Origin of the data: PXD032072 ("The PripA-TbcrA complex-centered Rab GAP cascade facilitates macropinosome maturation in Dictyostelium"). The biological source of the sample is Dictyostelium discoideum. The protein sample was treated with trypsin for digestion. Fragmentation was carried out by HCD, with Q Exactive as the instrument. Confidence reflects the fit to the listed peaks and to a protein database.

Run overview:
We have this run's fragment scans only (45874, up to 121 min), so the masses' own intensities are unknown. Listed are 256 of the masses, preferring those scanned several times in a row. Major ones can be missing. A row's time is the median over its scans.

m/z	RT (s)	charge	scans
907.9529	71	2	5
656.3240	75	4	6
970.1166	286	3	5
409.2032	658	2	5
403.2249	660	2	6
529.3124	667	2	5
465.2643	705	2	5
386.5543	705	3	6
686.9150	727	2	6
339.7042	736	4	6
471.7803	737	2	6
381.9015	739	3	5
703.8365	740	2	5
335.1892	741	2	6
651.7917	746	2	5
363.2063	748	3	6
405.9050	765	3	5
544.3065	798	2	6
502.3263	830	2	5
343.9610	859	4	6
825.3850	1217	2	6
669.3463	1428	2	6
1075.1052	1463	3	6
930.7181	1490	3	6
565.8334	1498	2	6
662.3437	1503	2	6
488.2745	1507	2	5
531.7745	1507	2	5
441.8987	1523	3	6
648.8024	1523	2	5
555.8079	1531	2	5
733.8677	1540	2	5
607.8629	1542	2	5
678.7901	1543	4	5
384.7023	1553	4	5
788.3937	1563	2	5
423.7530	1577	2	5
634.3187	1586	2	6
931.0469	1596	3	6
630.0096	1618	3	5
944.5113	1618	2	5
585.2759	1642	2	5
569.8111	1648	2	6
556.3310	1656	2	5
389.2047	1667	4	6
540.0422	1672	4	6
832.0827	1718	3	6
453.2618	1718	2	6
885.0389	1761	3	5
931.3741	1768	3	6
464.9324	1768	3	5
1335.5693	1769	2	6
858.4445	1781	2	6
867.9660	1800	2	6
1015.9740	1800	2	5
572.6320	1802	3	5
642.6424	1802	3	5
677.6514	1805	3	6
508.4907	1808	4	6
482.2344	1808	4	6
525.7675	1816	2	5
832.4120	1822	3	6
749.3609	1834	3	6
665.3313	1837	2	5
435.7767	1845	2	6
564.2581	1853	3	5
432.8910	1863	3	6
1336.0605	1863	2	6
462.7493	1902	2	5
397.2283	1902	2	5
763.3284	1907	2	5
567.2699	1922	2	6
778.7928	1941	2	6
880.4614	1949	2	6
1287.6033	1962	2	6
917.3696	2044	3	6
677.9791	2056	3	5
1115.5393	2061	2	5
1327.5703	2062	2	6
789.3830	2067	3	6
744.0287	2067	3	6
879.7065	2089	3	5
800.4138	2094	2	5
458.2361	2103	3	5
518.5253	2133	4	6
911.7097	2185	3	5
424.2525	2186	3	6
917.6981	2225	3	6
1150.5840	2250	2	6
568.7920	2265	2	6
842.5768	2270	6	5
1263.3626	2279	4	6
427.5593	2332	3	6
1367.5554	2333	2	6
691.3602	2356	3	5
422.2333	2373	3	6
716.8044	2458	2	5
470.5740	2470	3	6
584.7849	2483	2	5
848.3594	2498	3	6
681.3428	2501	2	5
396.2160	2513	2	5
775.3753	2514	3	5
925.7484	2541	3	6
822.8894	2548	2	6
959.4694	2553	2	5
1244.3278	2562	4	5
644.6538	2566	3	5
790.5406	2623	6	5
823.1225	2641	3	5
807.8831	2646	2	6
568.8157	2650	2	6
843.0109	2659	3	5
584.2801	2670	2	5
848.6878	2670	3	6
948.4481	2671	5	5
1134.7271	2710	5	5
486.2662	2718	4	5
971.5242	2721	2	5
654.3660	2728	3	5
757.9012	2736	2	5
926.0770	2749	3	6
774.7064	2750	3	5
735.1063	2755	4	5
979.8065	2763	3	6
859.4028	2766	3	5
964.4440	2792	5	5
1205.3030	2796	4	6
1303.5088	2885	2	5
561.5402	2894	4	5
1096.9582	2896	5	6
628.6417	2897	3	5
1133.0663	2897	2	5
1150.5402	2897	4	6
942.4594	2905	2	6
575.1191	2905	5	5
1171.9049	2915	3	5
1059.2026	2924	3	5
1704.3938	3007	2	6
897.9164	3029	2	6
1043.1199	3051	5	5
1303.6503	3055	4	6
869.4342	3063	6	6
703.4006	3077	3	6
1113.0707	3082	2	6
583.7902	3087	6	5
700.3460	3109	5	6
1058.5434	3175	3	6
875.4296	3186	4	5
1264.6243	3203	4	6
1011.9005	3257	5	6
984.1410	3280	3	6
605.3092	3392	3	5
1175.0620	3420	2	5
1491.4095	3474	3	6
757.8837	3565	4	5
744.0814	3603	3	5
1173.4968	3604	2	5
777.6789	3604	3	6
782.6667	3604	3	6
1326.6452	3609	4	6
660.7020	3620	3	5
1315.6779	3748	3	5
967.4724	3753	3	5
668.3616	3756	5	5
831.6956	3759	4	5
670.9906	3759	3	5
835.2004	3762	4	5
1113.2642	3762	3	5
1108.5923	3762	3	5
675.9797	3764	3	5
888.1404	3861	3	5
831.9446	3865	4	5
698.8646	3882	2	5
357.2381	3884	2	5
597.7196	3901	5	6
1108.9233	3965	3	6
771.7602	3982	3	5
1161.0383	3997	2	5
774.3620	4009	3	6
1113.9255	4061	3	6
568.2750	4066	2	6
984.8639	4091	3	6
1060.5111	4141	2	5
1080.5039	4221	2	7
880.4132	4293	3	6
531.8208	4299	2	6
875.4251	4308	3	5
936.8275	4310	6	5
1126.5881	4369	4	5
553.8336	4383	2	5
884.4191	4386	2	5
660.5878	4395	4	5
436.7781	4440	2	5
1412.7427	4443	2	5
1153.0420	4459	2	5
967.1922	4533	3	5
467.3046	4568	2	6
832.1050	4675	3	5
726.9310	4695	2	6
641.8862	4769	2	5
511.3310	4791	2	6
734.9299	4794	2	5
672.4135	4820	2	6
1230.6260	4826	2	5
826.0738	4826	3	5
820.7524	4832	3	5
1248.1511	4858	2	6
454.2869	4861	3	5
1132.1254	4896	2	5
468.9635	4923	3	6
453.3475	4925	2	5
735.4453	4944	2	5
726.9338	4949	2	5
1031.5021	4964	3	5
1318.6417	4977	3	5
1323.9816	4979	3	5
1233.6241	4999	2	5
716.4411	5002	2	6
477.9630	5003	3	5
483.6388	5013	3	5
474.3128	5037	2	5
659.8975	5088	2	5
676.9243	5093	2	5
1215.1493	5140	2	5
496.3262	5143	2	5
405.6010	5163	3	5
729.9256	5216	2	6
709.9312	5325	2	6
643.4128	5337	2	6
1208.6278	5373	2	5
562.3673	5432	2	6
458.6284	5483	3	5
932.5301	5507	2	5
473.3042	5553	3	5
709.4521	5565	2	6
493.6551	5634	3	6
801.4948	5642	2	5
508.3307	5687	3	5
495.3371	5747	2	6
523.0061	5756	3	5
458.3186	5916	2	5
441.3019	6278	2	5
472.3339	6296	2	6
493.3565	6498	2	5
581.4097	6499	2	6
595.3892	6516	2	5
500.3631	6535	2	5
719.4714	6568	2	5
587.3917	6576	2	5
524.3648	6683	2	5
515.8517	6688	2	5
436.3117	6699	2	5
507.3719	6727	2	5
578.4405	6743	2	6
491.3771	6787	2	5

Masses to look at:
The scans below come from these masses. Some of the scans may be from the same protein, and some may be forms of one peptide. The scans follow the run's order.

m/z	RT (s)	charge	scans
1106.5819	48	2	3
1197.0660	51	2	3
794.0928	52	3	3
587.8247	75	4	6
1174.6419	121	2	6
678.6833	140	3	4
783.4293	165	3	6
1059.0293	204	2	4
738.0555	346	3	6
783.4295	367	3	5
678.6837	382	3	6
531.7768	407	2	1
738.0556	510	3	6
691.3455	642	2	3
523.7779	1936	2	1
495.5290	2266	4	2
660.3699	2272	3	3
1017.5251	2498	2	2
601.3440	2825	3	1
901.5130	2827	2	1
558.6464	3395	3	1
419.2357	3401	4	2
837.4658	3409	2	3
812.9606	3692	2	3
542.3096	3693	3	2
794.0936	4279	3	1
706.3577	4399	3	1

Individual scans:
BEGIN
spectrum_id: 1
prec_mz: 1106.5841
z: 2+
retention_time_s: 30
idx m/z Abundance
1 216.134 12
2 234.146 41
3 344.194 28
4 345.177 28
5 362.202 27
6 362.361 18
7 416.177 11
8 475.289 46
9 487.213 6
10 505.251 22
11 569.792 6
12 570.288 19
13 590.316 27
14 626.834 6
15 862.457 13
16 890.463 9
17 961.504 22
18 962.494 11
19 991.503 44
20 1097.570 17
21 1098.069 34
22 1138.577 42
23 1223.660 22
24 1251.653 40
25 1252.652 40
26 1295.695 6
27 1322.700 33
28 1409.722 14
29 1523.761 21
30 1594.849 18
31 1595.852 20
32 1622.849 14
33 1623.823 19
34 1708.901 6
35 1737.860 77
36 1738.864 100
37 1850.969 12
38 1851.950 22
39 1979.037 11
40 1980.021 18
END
Peak identities: 234.146 is y2 +SK | 362.202 is y3 +Q | 475.289 is y4 +L | 590.316 is y5 +D | 890.463 is y8 +SNV | 961.504 is y9 +A | 505.251 is b4 | 862.457 is b7 +PFL | 991.503 is b8 +E | 1138.577 is b9 +F | 569.792 is b9^2 | 1251.653 is b10 +I | 1322.700 is b11 +A | 1409.722 is b12 +S | 1523.761 is b13 +N | 1622.849 is b14 +V | 1737.860 is b15 +D | 1850.969 is b16 +L | 1979.037 is b17 +Q | 216.134 is y2-H2O | 344.194 is y3-H2O | 345.177 is y3-NH3 | 1223.660 is a10 | 1594.849 is a14 | 1097.570 is p-H2O^2 | 1098.069 is p-NH3^2 | 416.177 is int SNVD | 1252.652 is b10+i | 1595.852 is a14+i | 1738.864 is b15+i
Rank 1: SFNRPFLEFIASNVDLQSK (99%)

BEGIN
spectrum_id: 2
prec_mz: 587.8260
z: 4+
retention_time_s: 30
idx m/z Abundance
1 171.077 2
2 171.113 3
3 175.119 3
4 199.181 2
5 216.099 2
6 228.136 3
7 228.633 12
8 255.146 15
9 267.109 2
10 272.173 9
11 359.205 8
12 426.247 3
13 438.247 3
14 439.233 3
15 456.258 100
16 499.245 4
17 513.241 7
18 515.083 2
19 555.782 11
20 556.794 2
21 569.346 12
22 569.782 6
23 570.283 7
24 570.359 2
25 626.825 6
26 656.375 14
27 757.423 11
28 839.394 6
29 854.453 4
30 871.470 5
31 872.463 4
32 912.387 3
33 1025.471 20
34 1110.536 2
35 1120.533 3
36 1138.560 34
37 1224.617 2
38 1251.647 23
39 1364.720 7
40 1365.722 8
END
Peak identities: 175.119 is y1 +R | 272.173 is y2 +P | 359.205 is y3 +S | 456.258 is y4 +P | 228.633 is y4^2 | 569.346 is y5 +I | 656.375 is y6 +S | 757.423 is y7 +T | 871.470 is y8 +N | 171.113 is b2 +IG | 839.394 is b8 | 1025.471 is b9 +W | 513.241 is b9^2 | 1138.560 is b10 +I | 569.782 is b10^2 | 1251.647 is b11 +I | 1364.720 is b12 +L | 255.146 is y2-NH3 | 438.247 is y4-H2O | 439.233 is y4-NH3 | 216.099 is int NT | 228.136 is int LN | 570.283 is b10^2+i | 1365.722 is b12+i
Rank 1: IGSESLHDWIILLNTSIPSPR (99%)

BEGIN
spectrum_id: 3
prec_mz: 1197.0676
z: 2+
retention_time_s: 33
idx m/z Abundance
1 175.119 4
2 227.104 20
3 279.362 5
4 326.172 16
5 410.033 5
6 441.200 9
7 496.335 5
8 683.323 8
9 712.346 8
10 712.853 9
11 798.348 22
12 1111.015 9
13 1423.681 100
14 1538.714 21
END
Peak identities: 175.119 is y1 +R | 1423.681 is y12 | 712.346 is y12^2 | 1538.714 is y13 +D | 1111.015 is y19^2 | 227.104 is int PE | 326.172 is int PEV | 441.200 is int PEVD | 683.323 is int PEVDEI | 712.853 is y12^2+i
Rank 1: TAPEVDEIDPGQSHGFFEVYR (60%)

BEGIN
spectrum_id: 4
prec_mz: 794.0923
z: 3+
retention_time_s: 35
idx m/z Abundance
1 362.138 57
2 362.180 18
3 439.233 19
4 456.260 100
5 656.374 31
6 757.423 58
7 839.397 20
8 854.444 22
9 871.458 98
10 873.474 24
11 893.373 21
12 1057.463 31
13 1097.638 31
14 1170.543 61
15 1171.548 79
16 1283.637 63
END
Peak identities: 456.260 is y4 | 656.374 is y6 +SI | 757.423 is y7 +T | 871.458 is y8 +N | 1097.638 is y10 +LL | 839.397 is b8 | 1057.463 is b9 +W[Dioxidation] | 1170.543 is b10 +I | 1283.637 is b11 +I | 439.233 is y4-NH3 | 854.444 is y8-NH3 | 1171.548 is b10+i
Rank 1: IGSESLHDW[Dioxidation]IILLNTSIPSPR (40%)

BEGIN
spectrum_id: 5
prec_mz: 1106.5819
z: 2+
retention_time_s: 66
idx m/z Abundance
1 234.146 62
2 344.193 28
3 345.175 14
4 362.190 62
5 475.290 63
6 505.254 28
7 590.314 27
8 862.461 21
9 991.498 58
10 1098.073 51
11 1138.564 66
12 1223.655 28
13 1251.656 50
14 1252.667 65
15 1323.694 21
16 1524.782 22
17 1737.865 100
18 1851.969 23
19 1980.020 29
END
Same precursor as scan 1. The peaks in common include scan 1's b7, b8, b9, b10, b15, y2, y4 and y5.
Peak identities: 234.146 is y2 +SK | 475.290 is y4 +LQ | 590.314 is y5 +D | 505.254 is b4 | 862.461 is b7 +PFL | 991.498 is b8 +E | 1138.564 is b9 +F | 1251.656 is b10 +I | 1737.865 is b15 | 344.193 is y3-H2O | 345.175 is y3-NH3 | 1223.655 is a10 | 1098.073 is p-NH3^2 | 1252.667 is b10+i
Rank 1: SFNRPFLEFIASNVDLQSK (90%)

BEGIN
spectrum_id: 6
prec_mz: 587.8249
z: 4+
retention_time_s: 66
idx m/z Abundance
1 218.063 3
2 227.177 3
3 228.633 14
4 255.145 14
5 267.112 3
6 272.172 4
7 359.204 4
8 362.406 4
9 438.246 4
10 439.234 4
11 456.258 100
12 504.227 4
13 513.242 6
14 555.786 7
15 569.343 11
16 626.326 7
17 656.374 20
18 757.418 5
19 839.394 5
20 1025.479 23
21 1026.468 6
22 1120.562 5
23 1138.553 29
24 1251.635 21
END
Same precursor as scan 2. Recurring here: scan 2's b11, y2, y3, y4, y4^2, y5, y6 and y7.
Peak identities: 272.172 is y2 +PR | 359.204 is y3 +S | 456.258 is y4 +P | 228.633 is y4^2 | 569.343 is y5 +I | 656.374 is y6 +S | 757.418 is y7 +T | 839.394 is b8 | 1025.479 is b9 +W | 513.242 is b9^2 | 1138.553 is b10 +I | 1251.635 is b11 +I | 626.326 is b11^2 | 255.145 is y2-NH3 | 438.246 is y4-H2O | 439.234 is y4-NH3 | 504.227 is b9-H2O^2 | 1120.562 is b10-H2O | 227.177 is int II
Rank 1: IGSESLHDWIILLNTSIPSPR (99%)

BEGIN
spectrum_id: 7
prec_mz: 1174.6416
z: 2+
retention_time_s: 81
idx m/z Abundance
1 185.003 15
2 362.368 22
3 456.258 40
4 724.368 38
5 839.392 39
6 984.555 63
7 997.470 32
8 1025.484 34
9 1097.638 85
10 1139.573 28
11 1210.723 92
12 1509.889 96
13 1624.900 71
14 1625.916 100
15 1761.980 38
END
The same neutral mass as scan 6, in a different charge state and at about the same time. Shared peaks include scan 6's b8, b9 and y4.
Peak identities: 456.258 is y4 | 984.555 is y9 | 1097.638 is y10 +L | 1210.723 is y11 +I | 1509.889 is y13 +WI | 1624.900 is y14 +D | 1761.980 is y15 +H | 724.368 is b7 | 839.392 is b8 +D | 1025.484 is b9 +W | 1625.916 is y14+i
Rank 1: IGSESLHDWIILLNTSIPSPR (90%)

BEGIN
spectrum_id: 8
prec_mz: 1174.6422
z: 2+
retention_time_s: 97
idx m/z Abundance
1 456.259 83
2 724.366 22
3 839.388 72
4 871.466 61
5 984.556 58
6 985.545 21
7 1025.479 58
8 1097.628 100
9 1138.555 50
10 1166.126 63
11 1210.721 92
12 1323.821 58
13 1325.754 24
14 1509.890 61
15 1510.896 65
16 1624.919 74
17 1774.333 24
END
The same neutral mass as scan 6, in a different charge state. Shared peaks include that scan's b8, b9, b10 and y4.
Peak identities: 456.259 is y4 | 871.466 is y8 | 984.556 is y9 +L | 1097.628 is y10 +L | 1210.721 is y11 +I | 1323.821 is y12 +I | 1509.890 is y13 +W | 1624.919 is y14 +D | 724.366 is b7 | 839.388 is b8 +D | 1025.479 is b9 +W | 1138.555 is b10 +I | 1166.126 is p-NH3^2 | 1510.896 is y13+i
Rank 1: IGSESLHDWIILLNTSIPSPR (90%)

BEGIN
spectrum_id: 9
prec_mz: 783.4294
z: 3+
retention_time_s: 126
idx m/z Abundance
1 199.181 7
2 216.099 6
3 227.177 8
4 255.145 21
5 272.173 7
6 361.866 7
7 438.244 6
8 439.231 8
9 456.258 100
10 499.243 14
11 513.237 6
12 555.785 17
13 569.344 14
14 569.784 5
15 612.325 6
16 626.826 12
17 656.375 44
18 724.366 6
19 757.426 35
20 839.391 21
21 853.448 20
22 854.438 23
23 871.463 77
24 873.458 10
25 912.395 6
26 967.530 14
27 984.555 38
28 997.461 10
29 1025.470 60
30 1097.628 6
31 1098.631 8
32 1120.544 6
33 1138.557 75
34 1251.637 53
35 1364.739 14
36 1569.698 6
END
Same neutral mass as scan 7, at another charge. Recurring here: scan 7's b7, b8, b9, y4, y9 and y10.
Peak identities: 272.173 is y2 +PR | 456.258 is y4 +PS | 569.344 is y5 +I | 656.375 is y6 +S | 757.426 is y7 +T | 871.463 is y8 +N | 984.555 is y9 +L | 1097.628 is y10 +L | 724.366 is b7 | 839.391 is b8 +D | 1025.470 is b9 +W | 513.237 is b9^2 | 1138.557 is b10 +I | 569.784 is b10^2 | 1251.637 is b11 +I | 1364.739 is b12 +L | 255.145 is y2-NH3 | 438.244 is y4-H2O | 439.231 is y4-NH3 | 853.448 is y8-H2O | 854.438 is y8-NH3 | 967.530 is y9-NH3 | 1120.544 is b10-H2O | 199.181 is int II-CO | 216.099 is int NT | 227.177 is int II | 1098.631 is y10+i
Rank 1: IGSESLHDWIILLNTSIPSPR (99%)

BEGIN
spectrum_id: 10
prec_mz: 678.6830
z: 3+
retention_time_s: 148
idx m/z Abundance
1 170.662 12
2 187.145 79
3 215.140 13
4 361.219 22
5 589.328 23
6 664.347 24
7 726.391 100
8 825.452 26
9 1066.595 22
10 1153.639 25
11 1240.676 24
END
Peak identities: 361.219 is y3 +VSR | 589.328 is y5 +LD | 726.391 is y6 +H | 825.452 is y7 +V | 1066.595 is y10 +GAI | 1153.639 is y11 +S | 1240.676 is y12 +S | 664.347 is y13^2 +S | 215.140 is b2 +TL | 187.145 is a2
Rank 1: TLQSNYSSSGAIVHLDVSR (99%)

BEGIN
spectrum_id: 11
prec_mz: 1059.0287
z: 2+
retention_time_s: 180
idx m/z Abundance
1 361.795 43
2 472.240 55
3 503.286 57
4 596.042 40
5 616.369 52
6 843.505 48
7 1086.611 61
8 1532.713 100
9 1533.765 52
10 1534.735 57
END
Peak identities: 503.286 is y5 | 616.369 is y6 +L | 843.505 is y8 +VQ | 1086.611 is y10 +GW | 1532.713 is y14 | 472.240 is b5
Rank 1: VDLSGIESDDGWVQLGDALK (90%)

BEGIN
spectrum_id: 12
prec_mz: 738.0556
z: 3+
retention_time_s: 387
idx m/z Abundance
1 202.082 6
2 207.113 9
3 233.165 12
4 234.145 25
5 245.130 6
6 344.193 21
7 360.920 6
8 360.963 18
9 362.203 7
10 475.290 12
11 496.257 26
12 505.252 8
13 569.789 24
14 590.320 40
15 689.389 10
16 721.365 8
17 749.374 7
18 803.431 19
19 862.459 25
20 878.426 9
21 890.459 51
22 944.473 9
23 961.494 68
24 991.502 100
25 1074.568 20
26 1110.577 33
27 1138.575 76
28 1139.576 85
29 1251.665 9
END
Same neutral mass as scan 5, in a different charge state, but 5 min later. Shared peaks include that scan's b4, b7, b8, b9, b10, y2, y4 and y5.
Peak identities: 234.145 is y2 +SK | 362.203 is y3 +Q | 475.290 is y4 +L | 590.320 is y5 +D | 689.389 is y6 +V | 803.431 is y7 +N | 890.459 is y8 +S | 961.494 is y9 +A | 1074.568 is y10 +I | 505.252 is b4 | 749.374 is b6 +PF | 862.459 is b7 +L | 991.502 is b8 +E | 496.257 is b8^2 | 1138.575 is b9 +F | 569.789 is b9^2 | 1251.665 is b10 +I | 344.193 is y3-H2O | 944.473 is y9-NH3 | 207.113 is a2 | 1110.577 is a9 | 202.082 is int SN | 245.130 is int PF | 1139.576 is b9+i
Rank 1: SFNRPFLEFIASNVDLQSK (99%)

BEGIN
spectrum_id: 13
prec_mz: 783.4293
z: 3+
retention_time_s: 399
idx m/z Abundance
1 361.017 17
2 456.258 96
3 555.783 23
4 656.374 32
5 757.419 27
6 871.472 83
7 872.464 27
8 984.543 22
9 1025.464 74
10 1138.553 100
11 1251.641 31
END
Same precursor as scan 9, but 5 min later. Shared peaks include that scan's b9, b10, b11, y4, y6, y7, y8 and y9.
Peak identities: 456.258 is y4 | 656.374 is y6 +SI | 757.419 is y7 +T | 871.472 is y8 +N | 984.543 is y9 +L | 1025.464 is b9 | 1138.553 is b10 +I | 1251.641 is b11 +I
Rank 1: IGSESLHDWIILLNTSIPSPR (90%)

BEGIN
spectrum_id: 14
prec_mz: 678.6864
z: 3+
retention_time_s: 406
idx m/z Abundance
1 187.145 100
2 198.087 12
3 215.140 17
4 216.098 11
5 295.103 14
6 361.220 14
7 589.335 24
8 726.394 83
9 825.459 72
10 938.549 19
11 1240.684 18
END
Same precursor as scan 10, but 4 min later. The peaks in common include scan 10's b2, y3, y5, y6, y7 and y12.
Peak identities: 361.220 is y3 +VSR | 589.335 is y5 +LD | 726.394 is y6 +H | 825.459 is y7 +V | 938.549 is y8 +I | 1240.684 is y12 | 215.140 is b2 +TL | 187.145 is a2 | 198.087 is int QS-H2O | 216.098 is int QS
Rank 1: TLQSNYSSSGAIVHLDVSR (90%)

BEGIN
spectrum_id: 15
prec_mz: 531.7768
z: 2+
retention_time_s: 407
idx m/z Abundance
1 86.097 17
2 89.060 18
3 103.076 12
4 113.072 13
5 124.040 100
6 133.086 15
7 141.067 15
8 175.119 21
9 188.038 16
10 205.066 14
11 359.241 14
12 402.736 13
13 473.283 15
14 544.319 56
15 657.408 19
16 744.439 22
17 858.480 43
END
Peak identities: 175.119 is y1 +R | 359.241 is y3 +AI | 473.283 is y4 +N | 544.319 is y5 +A | 657.408 is y6 +L | 744.439 is y7 +S | 858.480 is y8 +N | 205.066 is b2 +GM[Oxidation] | 141.067 is b2-CH4SO | 86.097 is immonium L/I
Rank 1: GM[Oxidation]NSLANAIR (99%)

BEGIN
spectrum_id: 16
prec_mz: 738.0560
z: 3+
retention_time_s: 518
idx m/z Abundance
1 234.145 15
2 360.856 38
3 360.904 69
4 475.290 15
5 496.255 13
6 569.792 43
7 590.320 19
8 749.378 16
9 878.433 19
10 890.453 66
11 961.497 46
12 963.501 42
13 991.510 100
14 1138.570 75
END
The same precursor as scan 12, but 2 min later. The peaks in common include that scan's b8^2, b9, b9^2, y2, y4, y5, y8 and y9.
Peak identities: 234.145 is y2 +SK | 475.290 is y4 +LQ | 590.320 is y5 +D | 890.453 is y8 +SNV | 961.497 is y9 +A | 749.378 is b6 | 991.510 is b8 +LE | 496.255 is b8^2 | 1138.570 is b9 +F | 569.792 is b9^2
Rank 1: SFNRPFLEFIASNVDLQSK (90%)

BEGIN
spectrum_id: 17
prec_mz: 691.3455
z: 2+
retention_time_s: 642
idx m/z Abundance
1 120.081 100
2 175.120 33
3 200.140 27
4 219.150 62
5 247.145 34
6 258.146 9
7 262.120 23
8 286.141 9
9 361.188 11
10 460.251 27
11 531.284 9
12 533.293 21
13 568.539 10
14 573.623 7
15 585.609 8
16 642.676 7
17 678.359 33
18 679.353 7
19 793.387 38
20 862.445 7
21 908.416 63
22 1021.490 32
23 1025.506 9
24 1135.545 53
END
Peak identities: 175.120 is y1 +R | 460.251 is y4 +GID | 531.284 is y5 +A | 678.359 is y6 +F | 793.387 is y7 +D | 908.416 is y8 +D | 1021.490 is y9 +L | 1135.545 is y10 +N | 247.145 is b2 +VF | 361.188 is b3 +N | 219.150 is a2 | 262.120 is int FN | 286.141 is int GID | 120.081 is immonium F
Rank 1: VFNLDDFAGIDR (99%)

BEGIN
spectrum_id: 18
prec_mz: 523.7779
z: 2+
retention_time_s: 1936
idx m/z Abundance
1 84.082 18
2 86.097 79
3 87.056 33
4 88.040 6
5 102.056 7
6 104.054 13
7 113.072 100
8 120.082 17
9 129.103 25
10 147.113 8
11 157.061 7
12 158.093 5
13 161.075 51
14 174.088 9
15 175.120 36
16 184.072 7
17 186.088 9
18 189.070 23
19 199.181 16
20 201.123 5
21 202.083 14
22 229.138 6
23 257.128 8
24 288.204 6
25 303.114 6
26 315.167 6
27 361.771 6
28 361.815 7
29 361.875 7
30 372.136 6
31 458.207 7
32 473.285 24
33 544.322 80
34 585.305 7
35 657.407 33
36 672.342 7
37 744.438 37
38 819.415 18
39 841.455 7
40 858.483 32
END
Relative to scan 15, the neutral mass is about 16.00 Da lighter. Shared peaks include that scan's y1, y4, y5, y6, y7 and y8. Shifted by that mass: scan 15's b2 to 189.070.
Peak identities: 175.120 is y1 +R | 288.204 is y2 +I | 473.285 is y4 +NA | 544.322 is y5 +A | 657.407 is y6 +L | 744.438 is y7 +S | 858.483 is y8 +N | 189.070 is b2 +GM | 303.114 is b3 +N | 158.093 is y1-NH3 | 841.455 is y8-NH3 | 372.136 is b4-H2O | 161.075 is a2 | 174.088 is int NS-CO | 184.072 is int NS-H2O | 186.088 is int AN | 201.123 is int SL | 202.083 is int NS | 315.167 is int NSL | 86.097 is immonium L/I | 87.056 is immonium N | 104.054 is immonium M
Rank 1: GMNSLANAIR (99%)

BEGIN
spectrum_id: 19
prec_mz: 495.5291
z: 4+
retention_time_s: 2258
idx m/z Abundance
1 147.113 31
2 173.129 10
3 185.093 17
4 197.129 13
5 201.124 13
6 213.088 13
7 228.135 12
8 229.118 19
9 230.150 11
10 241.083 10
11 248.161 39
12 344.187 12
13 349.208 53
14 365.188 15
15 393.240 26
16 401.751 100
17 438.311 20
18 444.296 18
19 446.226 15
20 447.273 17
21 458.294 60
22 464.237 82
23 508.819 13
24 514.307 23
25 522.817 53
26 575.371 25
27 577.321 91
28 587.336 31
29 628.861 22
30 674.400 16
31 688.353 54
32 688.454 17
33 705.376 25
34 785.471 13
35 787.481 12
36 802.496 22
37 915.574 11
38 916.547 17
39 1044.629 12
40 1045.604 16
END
Peak identities: 147.113 is y1 +K | 248.161 is y2 +T | 349.208 is y3 +T | 464.237 is y4 +D | 577.321 is y5 +L | 705.376 is y6 +Q | 438.311 is b4 | 575.371 is b5 +H | 688.454 is b6 +I | 802.496 is b7 +N | 401.751 is b7^2 | 915.574 is b8 +L | 458.294 is b8^2 | 1044.629 is b9 +E | 522.817 is b9^2 | 587.336 is b10^2 +E | 230.150 is y2-H2O | 446.226 is y4-H2O | 688.353 is y6-NH3 | 344.187 is y6-H2O^2 | 785.471 is b7-NH3 | 393.240 is b7-NH3^2 | 514.307 is b9-NH3^2 | 628.861 is b11-H2O^2 | 201.124 is int LD-CO | 228.135 is int IN | 229.118 is int LD | 447.273 is int PLVH | 674.400 is int PLVHIN
Rank 1: KPLVHINLEETQLDTTK (99%)

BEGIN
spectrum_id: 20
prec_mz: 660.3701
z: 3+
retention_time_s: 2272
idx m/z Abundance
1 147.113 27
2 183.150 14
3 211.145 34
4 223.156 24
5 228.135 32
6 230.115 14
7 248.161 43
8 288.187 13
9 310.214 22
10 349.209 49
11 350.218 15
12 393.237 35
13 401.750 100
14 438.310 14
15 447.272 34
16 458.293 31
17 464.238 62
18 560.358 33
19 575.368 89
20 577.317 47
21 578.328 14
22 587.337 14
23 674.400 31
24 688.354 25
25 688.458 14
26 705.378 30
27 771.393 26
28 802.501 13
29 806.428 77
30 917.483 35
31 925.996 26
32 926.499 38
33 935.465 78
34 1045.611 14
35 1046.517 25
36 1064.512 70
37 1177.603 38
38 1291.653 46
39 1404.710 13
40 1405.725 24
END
The same neutral mass as scan 19, at another charge and at about the same time. The peaks in common include scan 19's b8^2, b10^2, y1, y2, y3, y4, y5 and y6.
Peak identities: 147.113 is y1 +K | 248.161 is y2 +T | 349.209 is y3 +T | 464.238 is y4 +D | 577.317 is y5 +L | 705.378 is y6 +Q | 806.428 is y7 +T | 935.465 is y8 +E | 1064.512 is y9 +E | 1177.603 is y10 +L | 1291.653 is y11 +N | 1404.710 is y12 +I | 771.393 is y13^2 +H | 925.996 is y16^2 +PLV | 438.310 is b4 | 575.368 is b5 +H | 288.187 is b5^2 | 688.458 is b6 +I | 802.501 is b7 +N | 401.750 is b7^2 | 458.293 is b8^2 +L | 587.337 is b10^2 +EE | 688.354 is y6-NH3 | 1046.517 is y9-H2O | 917.483 is y16-NH3^2 | 211.145 is b4-NH3^2 | 393.237 is b7-NH3^2 | 578.328 is b10-H2O^2 | 228.135 is int IN | 230.115 is int TQ | 310.214 is int PLV | 350.218 is int LVH | 447.272 is int PLVH | 560.358 is int PLVHI | 674.400 is int PLVHIN | 926.499 is y16^2+i
Rank 1: KPLVHINLEETQLDTTK (99%)

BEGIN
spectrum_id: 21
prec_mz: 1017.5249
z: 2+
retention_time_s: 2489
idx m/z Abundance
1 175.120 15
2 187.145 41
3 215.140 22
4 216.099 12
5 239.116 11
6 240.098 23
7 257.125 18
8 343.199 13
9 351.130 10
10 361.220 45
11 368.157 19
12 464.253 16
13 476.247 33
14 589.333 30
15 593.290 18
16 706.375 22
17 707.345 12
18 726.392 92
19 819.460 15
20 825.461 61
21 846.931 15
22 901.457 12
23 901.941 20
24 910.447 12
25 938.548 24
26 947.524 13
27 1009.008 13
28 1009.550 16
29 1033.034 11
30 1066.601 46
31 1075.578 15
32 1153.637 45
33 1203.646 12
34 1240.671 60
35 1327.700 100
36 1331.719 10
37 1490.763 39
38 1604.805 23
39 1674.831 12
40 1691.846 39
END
Same neutral mass as scan 14, in a different charge state, but 35 min later. The peaks in common include scan 14's b2, y3, y5, y6, y7, y8 and y12.
Peak identities: 175.120 is y1 +R | 361.220 is y3 +VS | 476.247 is y4 +D | 589.333 is y5 +L | 726.392 is y6 +H | 825.461 is y7 +V | 938.548 is y8 +I | 1066.601 is y10 +GA | 1153.637 is y11 +S | 1240.671 is y12 +S | 1327.700 is y13 +S | 1490.763 is y14 +Y | 1604.805 is y15 +N | 1691.846 is y16 +S | 910.447 is y17^2 +Q | 215.140 is b2 +TL | 343.199 is b3 +Q | 707.345 is b6 +SNY | 901.457 is y17-H2O^2 | 901.941 is y17-NH3^2 | 187.145 is a2 | 1009.008 is p-NH3^2 | 216.099 is int QS
Rank 1: TLQSNYSSSGAIVHLDVSR (99%)

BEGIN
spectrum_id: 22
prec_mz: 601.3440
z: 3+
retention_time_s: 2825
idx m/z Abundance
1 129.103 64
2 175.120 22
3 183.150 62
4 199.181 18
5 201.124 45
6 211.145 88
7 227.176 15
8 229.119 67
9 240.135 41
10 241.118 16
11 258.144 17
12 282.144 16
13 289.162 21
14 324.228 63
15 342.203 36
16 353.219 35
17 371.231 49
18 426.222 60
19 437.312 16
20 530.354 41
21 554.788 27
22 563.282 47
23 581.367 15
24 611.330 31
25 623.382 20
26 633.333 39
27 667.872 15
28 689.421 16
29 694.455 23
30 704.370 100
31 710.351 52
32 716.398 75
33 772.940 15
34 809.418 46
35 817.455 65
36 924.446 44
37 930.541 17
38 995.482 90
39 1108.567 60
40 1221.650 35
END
Peak identities: 175.120 is y1 +R | 289.162 is y2 +N | 426.222 is y3 +H | 563.282 is y4 +H | 282.144 is y4^2 | 710.351 is y5 +F | 809.418 is y6 +V | 924.446 is y7 +D | 995.482 is y8 +A | 1108.567 is y9 +L | 554.788 is y9^2 | 1221.650 is y10 +L | 611.330 is y10^2 | 667.872 is y11^2 +L | 716.398 is y12^2 +P | 772.940 is y13^2 +I | 258.144 is b2 +KE | 371.231 is b3 +I | 581.367 is b5 +PL | 694.455 is b6 +L | 240.135 is b2-H2O | 241.118 is b2-NH3 | 353.219 is b3-H2O | 183.150 is int IP-CO | 199.181 is int LL-CO | 211.145 is int IP | 227.176 is int LL | 324.228 is int IPL | 437.312 is int IPLL | 623.382 is int PLLLAD
Rank 1: KEIPLLLADVFHHNR (99%)

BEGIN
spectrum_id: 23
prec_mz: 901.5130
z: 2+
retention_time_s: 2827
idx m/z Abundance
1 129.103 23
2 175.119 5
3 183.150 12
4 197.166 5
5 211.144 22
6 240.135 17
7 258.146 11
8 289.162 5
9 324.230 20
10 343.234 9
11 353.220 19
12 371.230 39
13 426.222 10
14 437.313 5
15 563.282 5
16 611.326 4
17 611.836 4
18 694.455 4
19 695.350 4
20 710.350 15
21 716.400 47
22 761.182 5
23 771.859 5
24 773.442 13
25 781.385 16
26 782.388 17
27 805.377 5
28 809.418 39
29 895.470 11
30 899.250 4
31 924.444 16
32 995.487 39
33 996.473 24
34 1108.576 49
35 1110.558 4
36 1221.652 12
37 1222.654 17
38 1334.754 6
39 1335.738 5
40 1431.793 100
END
Same neutral mass as scan 22, in a different charge state and at about the same time. Shared peaks include that scan's y5, y6, y7, y8, y9, y10, y10^2 and y12^2.
Peak identities: 175.119 is y1 +R | 289.162 is y2 +N | 426.222 is y3 +H | 563.282 is y4 +H | 710.350 is y5 +F | 809.418 is y6 +V | 924.444 is y7 +D | 995.487 is y8 +A | 1108.576 is y9 +L | 1221.652 is y10 +L | 611.326 is y10^2 | 1431.793 is y12 +PL | 716.400 is y12^2 | 258.146 is b2 +KE | 371.230 is b3 +I | 694.455 is b6 +PLL | 240.135 is b2-H2O | 353.220 is b3-H2O | 343.234 is a3 | 183.150 is int IP-CO | 211.144 is int IP | 324.230 is int IPL | 437.313 is int IPLL | 1222.654 is y10+i
Rank 1: KEIPLLLADVFHHNR (99%)

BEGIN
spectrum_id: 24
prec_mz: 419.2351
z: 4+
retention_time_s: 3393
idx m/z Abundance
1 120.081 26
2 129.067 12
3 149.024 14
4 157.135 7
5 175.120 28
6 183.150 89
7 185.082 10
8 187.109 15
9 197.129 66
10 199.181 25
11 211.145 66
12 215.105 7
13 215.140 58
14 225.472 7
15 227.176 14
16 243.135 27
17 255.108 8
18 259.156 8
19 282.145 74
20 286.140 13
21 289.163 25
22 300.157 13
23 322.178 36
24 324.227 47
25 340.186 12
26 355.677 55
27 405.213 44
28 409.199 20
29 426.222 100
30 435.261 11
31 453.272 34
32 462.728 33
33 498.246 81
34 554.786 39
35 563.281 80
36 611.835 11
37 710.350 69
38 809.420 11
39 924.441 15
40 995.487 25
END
Compared with scan 22, this peptide measures about 128.10 Da lighter. Shared peaks include scan 22's y3, y4, y4^2, y5, y6, y7, y8 and y9^2. Moved by the same mass: scan 22's b3 to 243.135 (b2 here), b5 to 453.272 (b4 here).
Peak identities: 175.120 is y1 +R | 289.163 is y2 +N | 426.222 is y3 +H | 563.281 is y4 +H | 282.145 is y4^2 | 710.350 is y5 +F | 355.677 is y5^2 | 809.420 is y6 +V | 405.213 is y6^2 | 924.441 is y7 +D | 462.728 is y7^2 | 995.487 is y8 +A | 498.246 is y8^2 | 554.786 is y9^2 +L | 243.135 is b2 +EI | 340.186 is b3 +P | 453.272 is b4 +L | 409.199 is y3-NH3 | 322.178 is b3-H2O | 435.261 is b4-H2O | 215.140 is a2 | 183.150 is int IP-CO | 187.109 is int DV-CO | 199.181 is int LL-CO | 211.145 is int IP | 215.105 is int DV | 227.176 is int LL | 286.140 is int ADV | 300.157 is int LAD | 324.227 is int IPL | 120.081 is immonium F
Rank 1: EIPLLLADVFHHNR (99%)

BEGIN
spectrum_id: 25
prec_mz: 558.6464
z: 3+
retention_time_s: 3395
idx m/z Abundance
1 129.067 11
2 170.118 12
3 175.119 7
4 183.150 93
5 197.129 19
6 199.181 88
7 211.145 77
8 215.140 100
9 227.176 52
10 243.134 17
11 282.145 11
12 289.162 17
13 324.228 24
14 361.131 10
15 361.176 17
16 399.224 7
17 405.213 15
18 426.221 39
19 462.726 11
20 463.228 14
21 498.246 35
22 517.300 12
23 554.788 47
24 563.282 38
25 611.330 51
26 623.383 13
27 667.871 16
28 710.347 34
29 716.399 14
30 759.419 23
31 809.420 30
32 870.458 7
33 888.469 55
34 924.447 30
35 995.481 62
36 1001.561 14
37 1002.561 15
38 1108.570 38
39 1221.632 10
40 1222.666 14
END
The same neutral mass as scan 24, in a different charge state and at about the same time. Recurring here: that scan's y5, y6, y6^2, y7, y7^2, y8, y8^2 and y9^2.
Peak identities: 175.119 is y1 +R | 289.162 is y2 +N | 426.221 is y3 +H | 563.282 is y4 +H | 282.145 is y4^2 | 710.347 is y5 +F | 809.420 is y6 +V | 405.213 is y6^2 | 924.447 is y7 +D | 462.726 is y7^2 | 995.481 is y8 +A | 498.246 is y8^2 | 1108.570 is y9 +L | 554.788 is y9^2 | 611.330 is y10^2 +L | 667.871 is y11^2 +L | 716.399 is y12^2 +P | 243.134 is b2 +EI | 215.140 is a2 | 183.150 is int IP-CO | 199.181 is int LL-CO | 211.145 is int IP | 227.176 is int LL | 324.228 is int IPL | 399.224 is int LADV
Rank 1: EIPLLLADVFHHNR (99%)

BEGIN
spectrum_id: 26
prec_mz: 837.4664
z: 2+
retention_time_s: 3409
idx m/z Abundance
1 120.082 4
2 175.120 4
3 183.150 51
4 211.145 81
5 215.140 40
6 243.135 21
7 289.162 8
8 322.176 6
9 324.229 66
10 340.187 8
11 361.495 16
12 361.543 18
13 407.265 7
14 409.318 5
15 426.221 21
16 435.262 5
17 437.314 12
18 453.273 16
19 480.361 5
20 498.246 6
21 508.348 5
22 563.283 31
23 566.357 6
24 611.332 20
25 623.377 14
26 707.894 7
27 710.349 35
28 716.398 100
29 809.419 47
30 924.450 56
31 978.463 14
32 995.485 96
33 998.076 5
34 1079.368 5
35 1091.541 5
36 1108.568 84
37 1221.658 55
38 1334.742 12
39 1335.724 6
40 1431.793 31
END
The same neutral mass as scan 25, in a different charge state and at about the same time. Shared peaks include that scan's y5, y6, y7, y8, y8^2, y9, y10^2 and y12^2.
Peak identities: 175.120 is y1 +R | 289.162 is y2 +N | 426.221 is y3 +H | 563.283 is y4 +H | 710.349 is y5 +F | 809.419 is y6 +V | 924.450 is y7 +D | 995.485 is y8 +A | 498.246 is y8^2 | 1108.568 is y9 +L | 1221.658 is y10 +L | 611.332 is y10^2 | 1334.742 is y11 +L | 1431.793 is y12 +P | 716.398 is y12^2 | 243.135 is b2 +EI | 340.187 is b3 +P | 453.273 is b4 +L | 566.357 is b5 +L | 978.463 is y8-NH3 | 1091.541 is y9-NH3 | 707.894 is y12-NH3^2 | 322.176 is b3-H2O | 435.262 is b4-H2O | 215.140 is a2 | 183.150 is int IP-CO | 211.145 is int IP | 324.229 is int IPL | 437.314 is int IPLL | 508.348 is int PLLLA | 623.377 is int PLLLAD | 120.082 is immonium F
Rank 1: EIPLLLADVFHHNR (99%)

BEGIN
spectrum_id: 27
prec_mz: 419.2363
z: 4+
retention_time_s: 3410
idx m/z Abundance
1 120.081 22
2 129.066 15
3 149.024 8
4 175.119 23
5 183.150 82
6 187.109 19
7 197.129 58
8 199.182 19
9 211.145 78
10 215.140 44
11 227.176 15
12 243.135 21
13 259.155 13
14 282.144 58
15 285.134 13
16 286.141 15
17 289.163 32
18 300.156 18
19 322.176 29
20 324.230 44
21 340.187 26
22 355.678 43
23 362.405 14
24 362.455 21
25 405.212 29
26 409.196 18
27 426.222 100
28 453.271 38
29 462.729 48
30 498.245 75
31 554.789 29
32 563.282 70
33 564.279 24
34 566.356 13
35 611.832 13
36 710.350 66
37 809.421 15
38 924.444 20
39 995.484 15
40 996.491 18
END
The same neutral mass as scan 25, in a different charge state and at about the same time. Recurring here: that scan's y5, y6, y6^2, y7, y7^2, y8, y8^2 and y9^2.
Peak identities: 175.119 is y1 +R | 289.163 is y2 +N | 426.222 is y3 +H | 563.282 is y4 +H | 282.144 is y4^2 | 710.350 is y5 +F | 355.678 is y5^2 | 809.421 is y6 +V | 405.212 is y6^2 | 924.444 is y7 +D | 462.729 is y7^2 | 995.484 is y8 +A | 498.245 is y8^2 | 554.789 is y9^2 +L | 243.135 is b2 +EI | 340.187 is b3 +P | 453.271 is b4 +L | 566.356 is b5 +L | 409.196 is y3-NH3 | 322.176 is b3-H2O | 215.140 is a2 | 183.150 is int IP-CO | 199.182 is int LL-CO | 211.145 is int IP | 227.176 is int LL | 285.134 is int FH | 286.141 is int ADV | 300.156 is int LAD | 324.230 is int IPL | 120.081 is immonium F | 996.491 is y8+i
Rank 1: EIPLLLADVFHHNR (99%)

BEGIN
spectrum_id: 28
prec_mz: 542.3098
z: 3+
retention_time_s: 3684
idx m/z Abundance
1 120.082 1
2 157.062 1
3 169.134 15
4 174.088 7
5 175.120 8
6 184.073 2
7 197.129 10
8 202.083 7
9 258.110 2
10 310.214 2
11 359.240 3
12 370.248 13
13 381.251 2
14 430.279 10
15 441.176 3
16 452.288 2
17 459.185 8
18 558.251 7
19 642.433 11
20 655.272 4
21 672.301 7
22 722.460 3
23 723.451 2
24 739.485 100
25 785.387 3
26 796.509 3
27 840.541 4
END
Peak identities: 175.120 is y1 +R | 359.240 is y3 +AL | 430.279 is y4 +A | 642.433 is y6 +VL | 739.485 is y7 +P | 370.248 is y7^2 | 840.541 is y8 +T | 202.083 is b2 +NS | 459.185 is b5 +EGA | 558.251 is b6 +V | 672.301 is b7 +N | 785.387 is b8 +L | 722.460 is y7-NH3 | 184.073 is b2-H2O | 441.176 is b5-H2O | 655.272 is b7-NH3 | 174.088 is a2 | 169.134 is int PV-CO | 197.129 is int PV | 258.110 is int EGA | 310.214 is int PVL | 381.251 is int PVLA | 452.288 is int PVLAA
Rank 1: NSEGAVNLTPVLAALR (99%)

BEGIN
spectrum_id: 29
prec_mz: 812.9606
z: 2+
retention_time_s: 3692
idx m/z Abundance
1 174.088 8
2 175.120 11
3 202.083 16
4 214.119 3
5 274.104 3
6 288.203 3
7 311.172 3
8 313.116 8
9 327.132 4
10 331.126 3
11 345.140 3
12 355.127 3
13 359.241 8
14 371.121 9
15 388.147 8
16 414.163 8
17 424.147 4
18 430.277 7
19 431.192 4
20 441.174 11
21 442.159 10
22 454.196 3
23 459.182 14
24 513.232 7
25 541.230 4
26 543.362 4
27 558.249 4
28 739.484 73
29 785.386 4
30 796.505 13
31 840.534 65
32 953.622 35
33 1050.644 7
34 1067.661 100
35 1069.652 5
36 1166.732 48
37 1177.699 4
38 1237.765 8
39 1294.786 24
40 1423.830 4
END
Same neutral mass as scan 28, at another charge and at about the same time. Recurring here: that scan's b5, b6, b8, y1, y3, y4, y7 and y8.
Peak identities: 175.120 is y1 +R | 288.203 is y2 +L | 359.241 is y3 +A | 430.277 is y4 +A | 543.362 is y5 +L | 739.484 is y7 +PV | 840.534 is y8 +T | 953.622 is y9 +L | 1067.661 is y10 +N | 1166.732 is y11 +V | 1237.765 is y12 +A | 1294.786 is y13 +G | 1423.830 is y14 +E | 202.083 is b2 +NS | 331.126 is b3 +E | 388.147 is b4 +G | 459.182 is b5 +A | 558.249 is b6 +V | 785.386 is b8 +NL | 1050.644 is y10-NH3 | 313.116 is b3-H2O | 371.121 is b4-NH3 | 441.174 is b5-H2O | 442.159 is b5-NH3 | 541.230 is b6-NH3 | 174.088 is a2 | 431.192 is a5 | 214.119 is int VN | 274.104 is int SEG | 345.140 is int SEGA
Rank 1: NSEGAVNLTPVLAALR (99%)

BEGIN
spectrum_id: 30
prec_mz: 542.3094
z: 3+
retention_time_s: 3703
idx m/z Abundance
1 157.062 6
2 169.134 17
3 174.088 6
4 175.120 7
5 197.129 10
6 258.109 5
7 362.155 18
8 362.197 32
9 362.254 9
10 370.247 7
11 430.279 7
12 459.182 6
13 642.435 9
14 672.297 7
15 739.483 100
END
The same neutral mass as scan 29, in a different charge state and at about the same time. The peaks in common include scan 29's b5, y1, y4 and y7.
Peak identities: 175.120 is y1 +R | 430.279 is y4 +AAL | 642.435 is y6 +VL | 739.483 is y7 +P | 370.247 is y7^2 | 459.182 is b5 | 672.297 is b7 +VN | 174.088 is a2 | 169.134 is int PV-CO | 197.129 is int PV | 258.109 is int EGA
Rank 1: NSEGAVNLTPVLAALR (90%)

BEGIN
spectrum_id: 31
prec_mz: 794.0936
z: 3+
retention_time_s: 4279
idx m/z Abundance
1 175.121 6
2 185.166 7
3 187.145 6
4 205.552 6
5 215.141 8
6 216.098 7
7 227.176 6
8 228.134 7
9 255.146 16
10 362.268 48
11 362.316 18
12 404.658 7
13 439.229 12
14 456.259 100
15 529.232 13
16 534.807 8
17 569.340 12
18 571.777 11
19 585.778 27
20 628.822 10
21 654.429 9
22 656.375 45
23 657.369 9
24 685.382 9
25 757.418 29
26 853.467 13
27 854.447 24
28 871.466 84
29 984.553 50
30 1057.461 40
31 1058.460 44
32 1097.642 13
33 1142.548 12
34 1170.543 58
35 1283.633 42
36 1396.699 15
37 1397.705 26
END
Against scan 2, this peptide measures about 31.98 Da heavier. Shared peaks include scan 2's y1, y4, y5, y6, y7 and y8. Moved by the same mass, divided by the ion's charge: that scan's b9 to 1057.461, b9^2 to 529.232, b10 to 1170.543, b10^2 to 585.778, b11 to 1283.633.
Peak identities: 175.121 is y1 +R | 456.259 is y4 +PSP | 569.340 is y5 +I | 656.375 is y6 +S | 757.418 is y7 +T | 871.466 is y8 +N | 984.553 is y9 +L | 1097.642 is y10 +L | 1057.461 is b9 | 529.232 is b9^2 | 1170.543 is b10 +I | 585.778 is b10^2 | 1283.633 is b11 +I | 1396.699 is b12 +L | 255.146 is y2-NH3 | 439.229 is y4-NH3 | 853.467 is y8-H2O | 854.447 is y8-NH3 | 1142.548 is a10 | 216.098 is int NT | 227.176 is int II | 228.134 is int LN | 1058.460 is b9+i | 1397.705 is b12+i
Rank 1: IGSESLHDW[Dioxidation]IILLNTSIPSPR (75%)

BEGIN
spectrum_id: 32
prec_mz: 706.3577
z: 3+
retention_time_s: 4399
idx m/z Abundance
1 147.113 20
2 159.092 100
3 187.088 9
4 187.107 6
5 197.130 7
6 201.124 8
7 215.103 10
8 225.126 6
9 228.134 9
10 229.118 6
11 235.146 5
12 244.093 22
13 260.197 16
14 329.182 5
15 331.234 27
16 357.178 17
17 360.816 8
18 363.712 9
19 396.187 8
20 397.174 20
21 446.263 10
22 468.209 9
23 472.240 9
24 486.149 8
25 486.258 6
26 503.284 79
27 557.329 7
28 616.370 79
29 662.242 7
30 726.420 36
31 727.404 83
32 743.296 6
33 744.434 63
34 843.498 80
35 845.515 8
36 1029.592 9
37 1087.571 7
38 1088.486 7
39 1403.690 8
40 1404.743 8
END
The same neutral mass as scan 11, in a different charge state, but 70 min later. Shared peaks include that scan's b5, y5, y6 and y8.
Peak identities: 147.113 is y1 +K | 260.197 is y2 +L | 331.234 is y3 +A | 446.263 is y4 +D | 503.284 is y5 +G | 616.370 is y6 +L | 744.434 is y7 +Q | 843.498 is y8 +V | 1029.592 is y9 +W | 1403.690 is y13 | 215.103 is b2 +VD | 472.240 is b5 +LSG | 1088.486 is b11 | 486.258 is y5-NH3 | 726.420 is y7-H2O | 727.404 is y7-NH3 | 363.712 is y7-H2O^2 | 187.107 is a2 | 201.124 is int LS | 228.134 is int VQ | 229.118 is int DL | 244.093 is int GDA | 357.178 is int LGDA | 159.092 is immonium W
Rank 1: VDLSGIESDDGWVQLGDALK (99%)

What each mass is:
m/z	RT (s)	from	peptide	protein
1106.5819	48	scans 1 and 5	SFNRPFLEFIASNVDLQSK	Leucine-rich repeat-containing protein (Q54B43)
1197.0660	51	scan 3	TAPEVDEIDPGQSHGFFEVYR (uncertain)	Leucine-rich repeat-containing protein (Q54B43), if the peptide is right
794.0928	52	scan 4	IGSESLHDW[Dioxidation]IILLNTSIPSPR (only a guess)	Leucine-rich repeat-containing protein (Q54B43), if the peptide is right
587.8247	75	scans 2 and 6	IGSESLHDWIILLNTSIPSPR	Leucine-rich repeat-containing protein (Q54B43)
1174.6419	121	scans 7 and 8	IGSESLHDWIILLNTSIPSPR	Leucine-rich repeat-containing protein (Q54B43)
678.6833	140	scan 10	TLQSNYSSSGAIVHLDVSR	Leucine-rich repeat-containing protein (Q54B43)
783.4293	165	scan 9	IGSESLHDWIILLNTSIPSPR	Leucine-rich repeat-containing protein (Q54B43)
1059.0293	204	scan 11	VDLSGIESDDGWVQLGDALK	Leucine-rich repeat-containing protein (Q54B43)
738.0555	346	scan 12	SFNRPFLEFIASNVDLQSK	Leucine-rich repeat-containing protein (Q54B43)
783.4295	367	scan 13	IGSESLHDWIILLNTSIPSPR	Leucine-rich repeat-containing protein (Q54B43)
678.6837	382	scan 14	TLQSNYSSSGAIVHLDVSR	Leucine-rich repeat-containing protein (Q54B43)
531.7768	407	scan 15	GM[Oxidation]NSLANAIR	Leucine-rich repeat-containing protein (Q54B43)
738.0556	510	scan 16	SFNRPFLEFIASNVDLQSK	Leucine-rich repeat-containing protein (Q54B43)
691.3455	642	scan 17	VFNLDDFAGIDR	Leucine-rich repeat-containing protein (Q54B43)
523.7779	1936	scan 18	GMNSLANAIR	Leucine-rich repeat-containing protein (Q54B43)
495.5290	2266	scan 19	KPLVHINLEETQLDTTK	Leucine-rich repeat-containing protein (Q54B43)
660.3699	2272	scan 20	KPLVHINLEETQLDTTK	Leucine-rich repeat-containing protein (Q54B43)
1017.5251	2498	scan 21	TLQSNYSSSGAIVHLDVSR	Leucine-rich repeat-containing protein (Q54B43)
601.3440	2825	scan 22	KEIPLLLADVFHHNR	Leucine-rich repeat-containing protein (Q54B43)
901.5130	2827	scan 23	KEIPLLLADVFHHNR	Leucine-rich repeat-containing protein (Q54B43)
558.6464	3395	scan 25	EIPLLLADVFHHNR	Leucine-rich repeat-containing protein (Q54B43)
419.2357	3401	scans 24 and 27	EIPLLLADVFHHNR	Leucine-rich repeat-containing protein (Q54B43)
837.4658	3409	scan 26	EIPLLLADVFHHNR	Leucine-rich repeat-containing protein (Q54B43)
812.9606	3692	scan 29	NSEGAVNLTPVLAALR	Leucine-rich repeat-containing protein (Q54B43)
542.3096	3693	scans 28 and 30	NSEGAVNLTPVLAALR	Leucine-rich repeat-containing protein (Q54B43)
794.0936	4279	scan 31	IGSESLHDW[Dioxidation]IILLNTSIPSPR (uncertain)	Leucine-rich repeat-containing protein (Q54B43), if the peptide is right
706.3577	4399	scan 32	VDLSGIESDDGWVQLGDALK	Leucine-rich repeat-containing protein (Q54B43)

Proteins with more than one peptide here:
- Scans 1, 2, 5, 6, 7, 8, 9, 10, 11, 12, 13, 14, 15, 16, 17, 18, 19, 20, 21, 22, 23, 24, 25, 26, 27, 28, 29, 30 and 32: 10 peptides of Leucine-rich repeat-containing protein (DDB_G0293920, Q54B43). These scans cover residues 181-208, 224-238, 243-262, 283-311, 319-337 and 343-380 of its 861 residues. Scans 3, 4 and 31 may belong here too.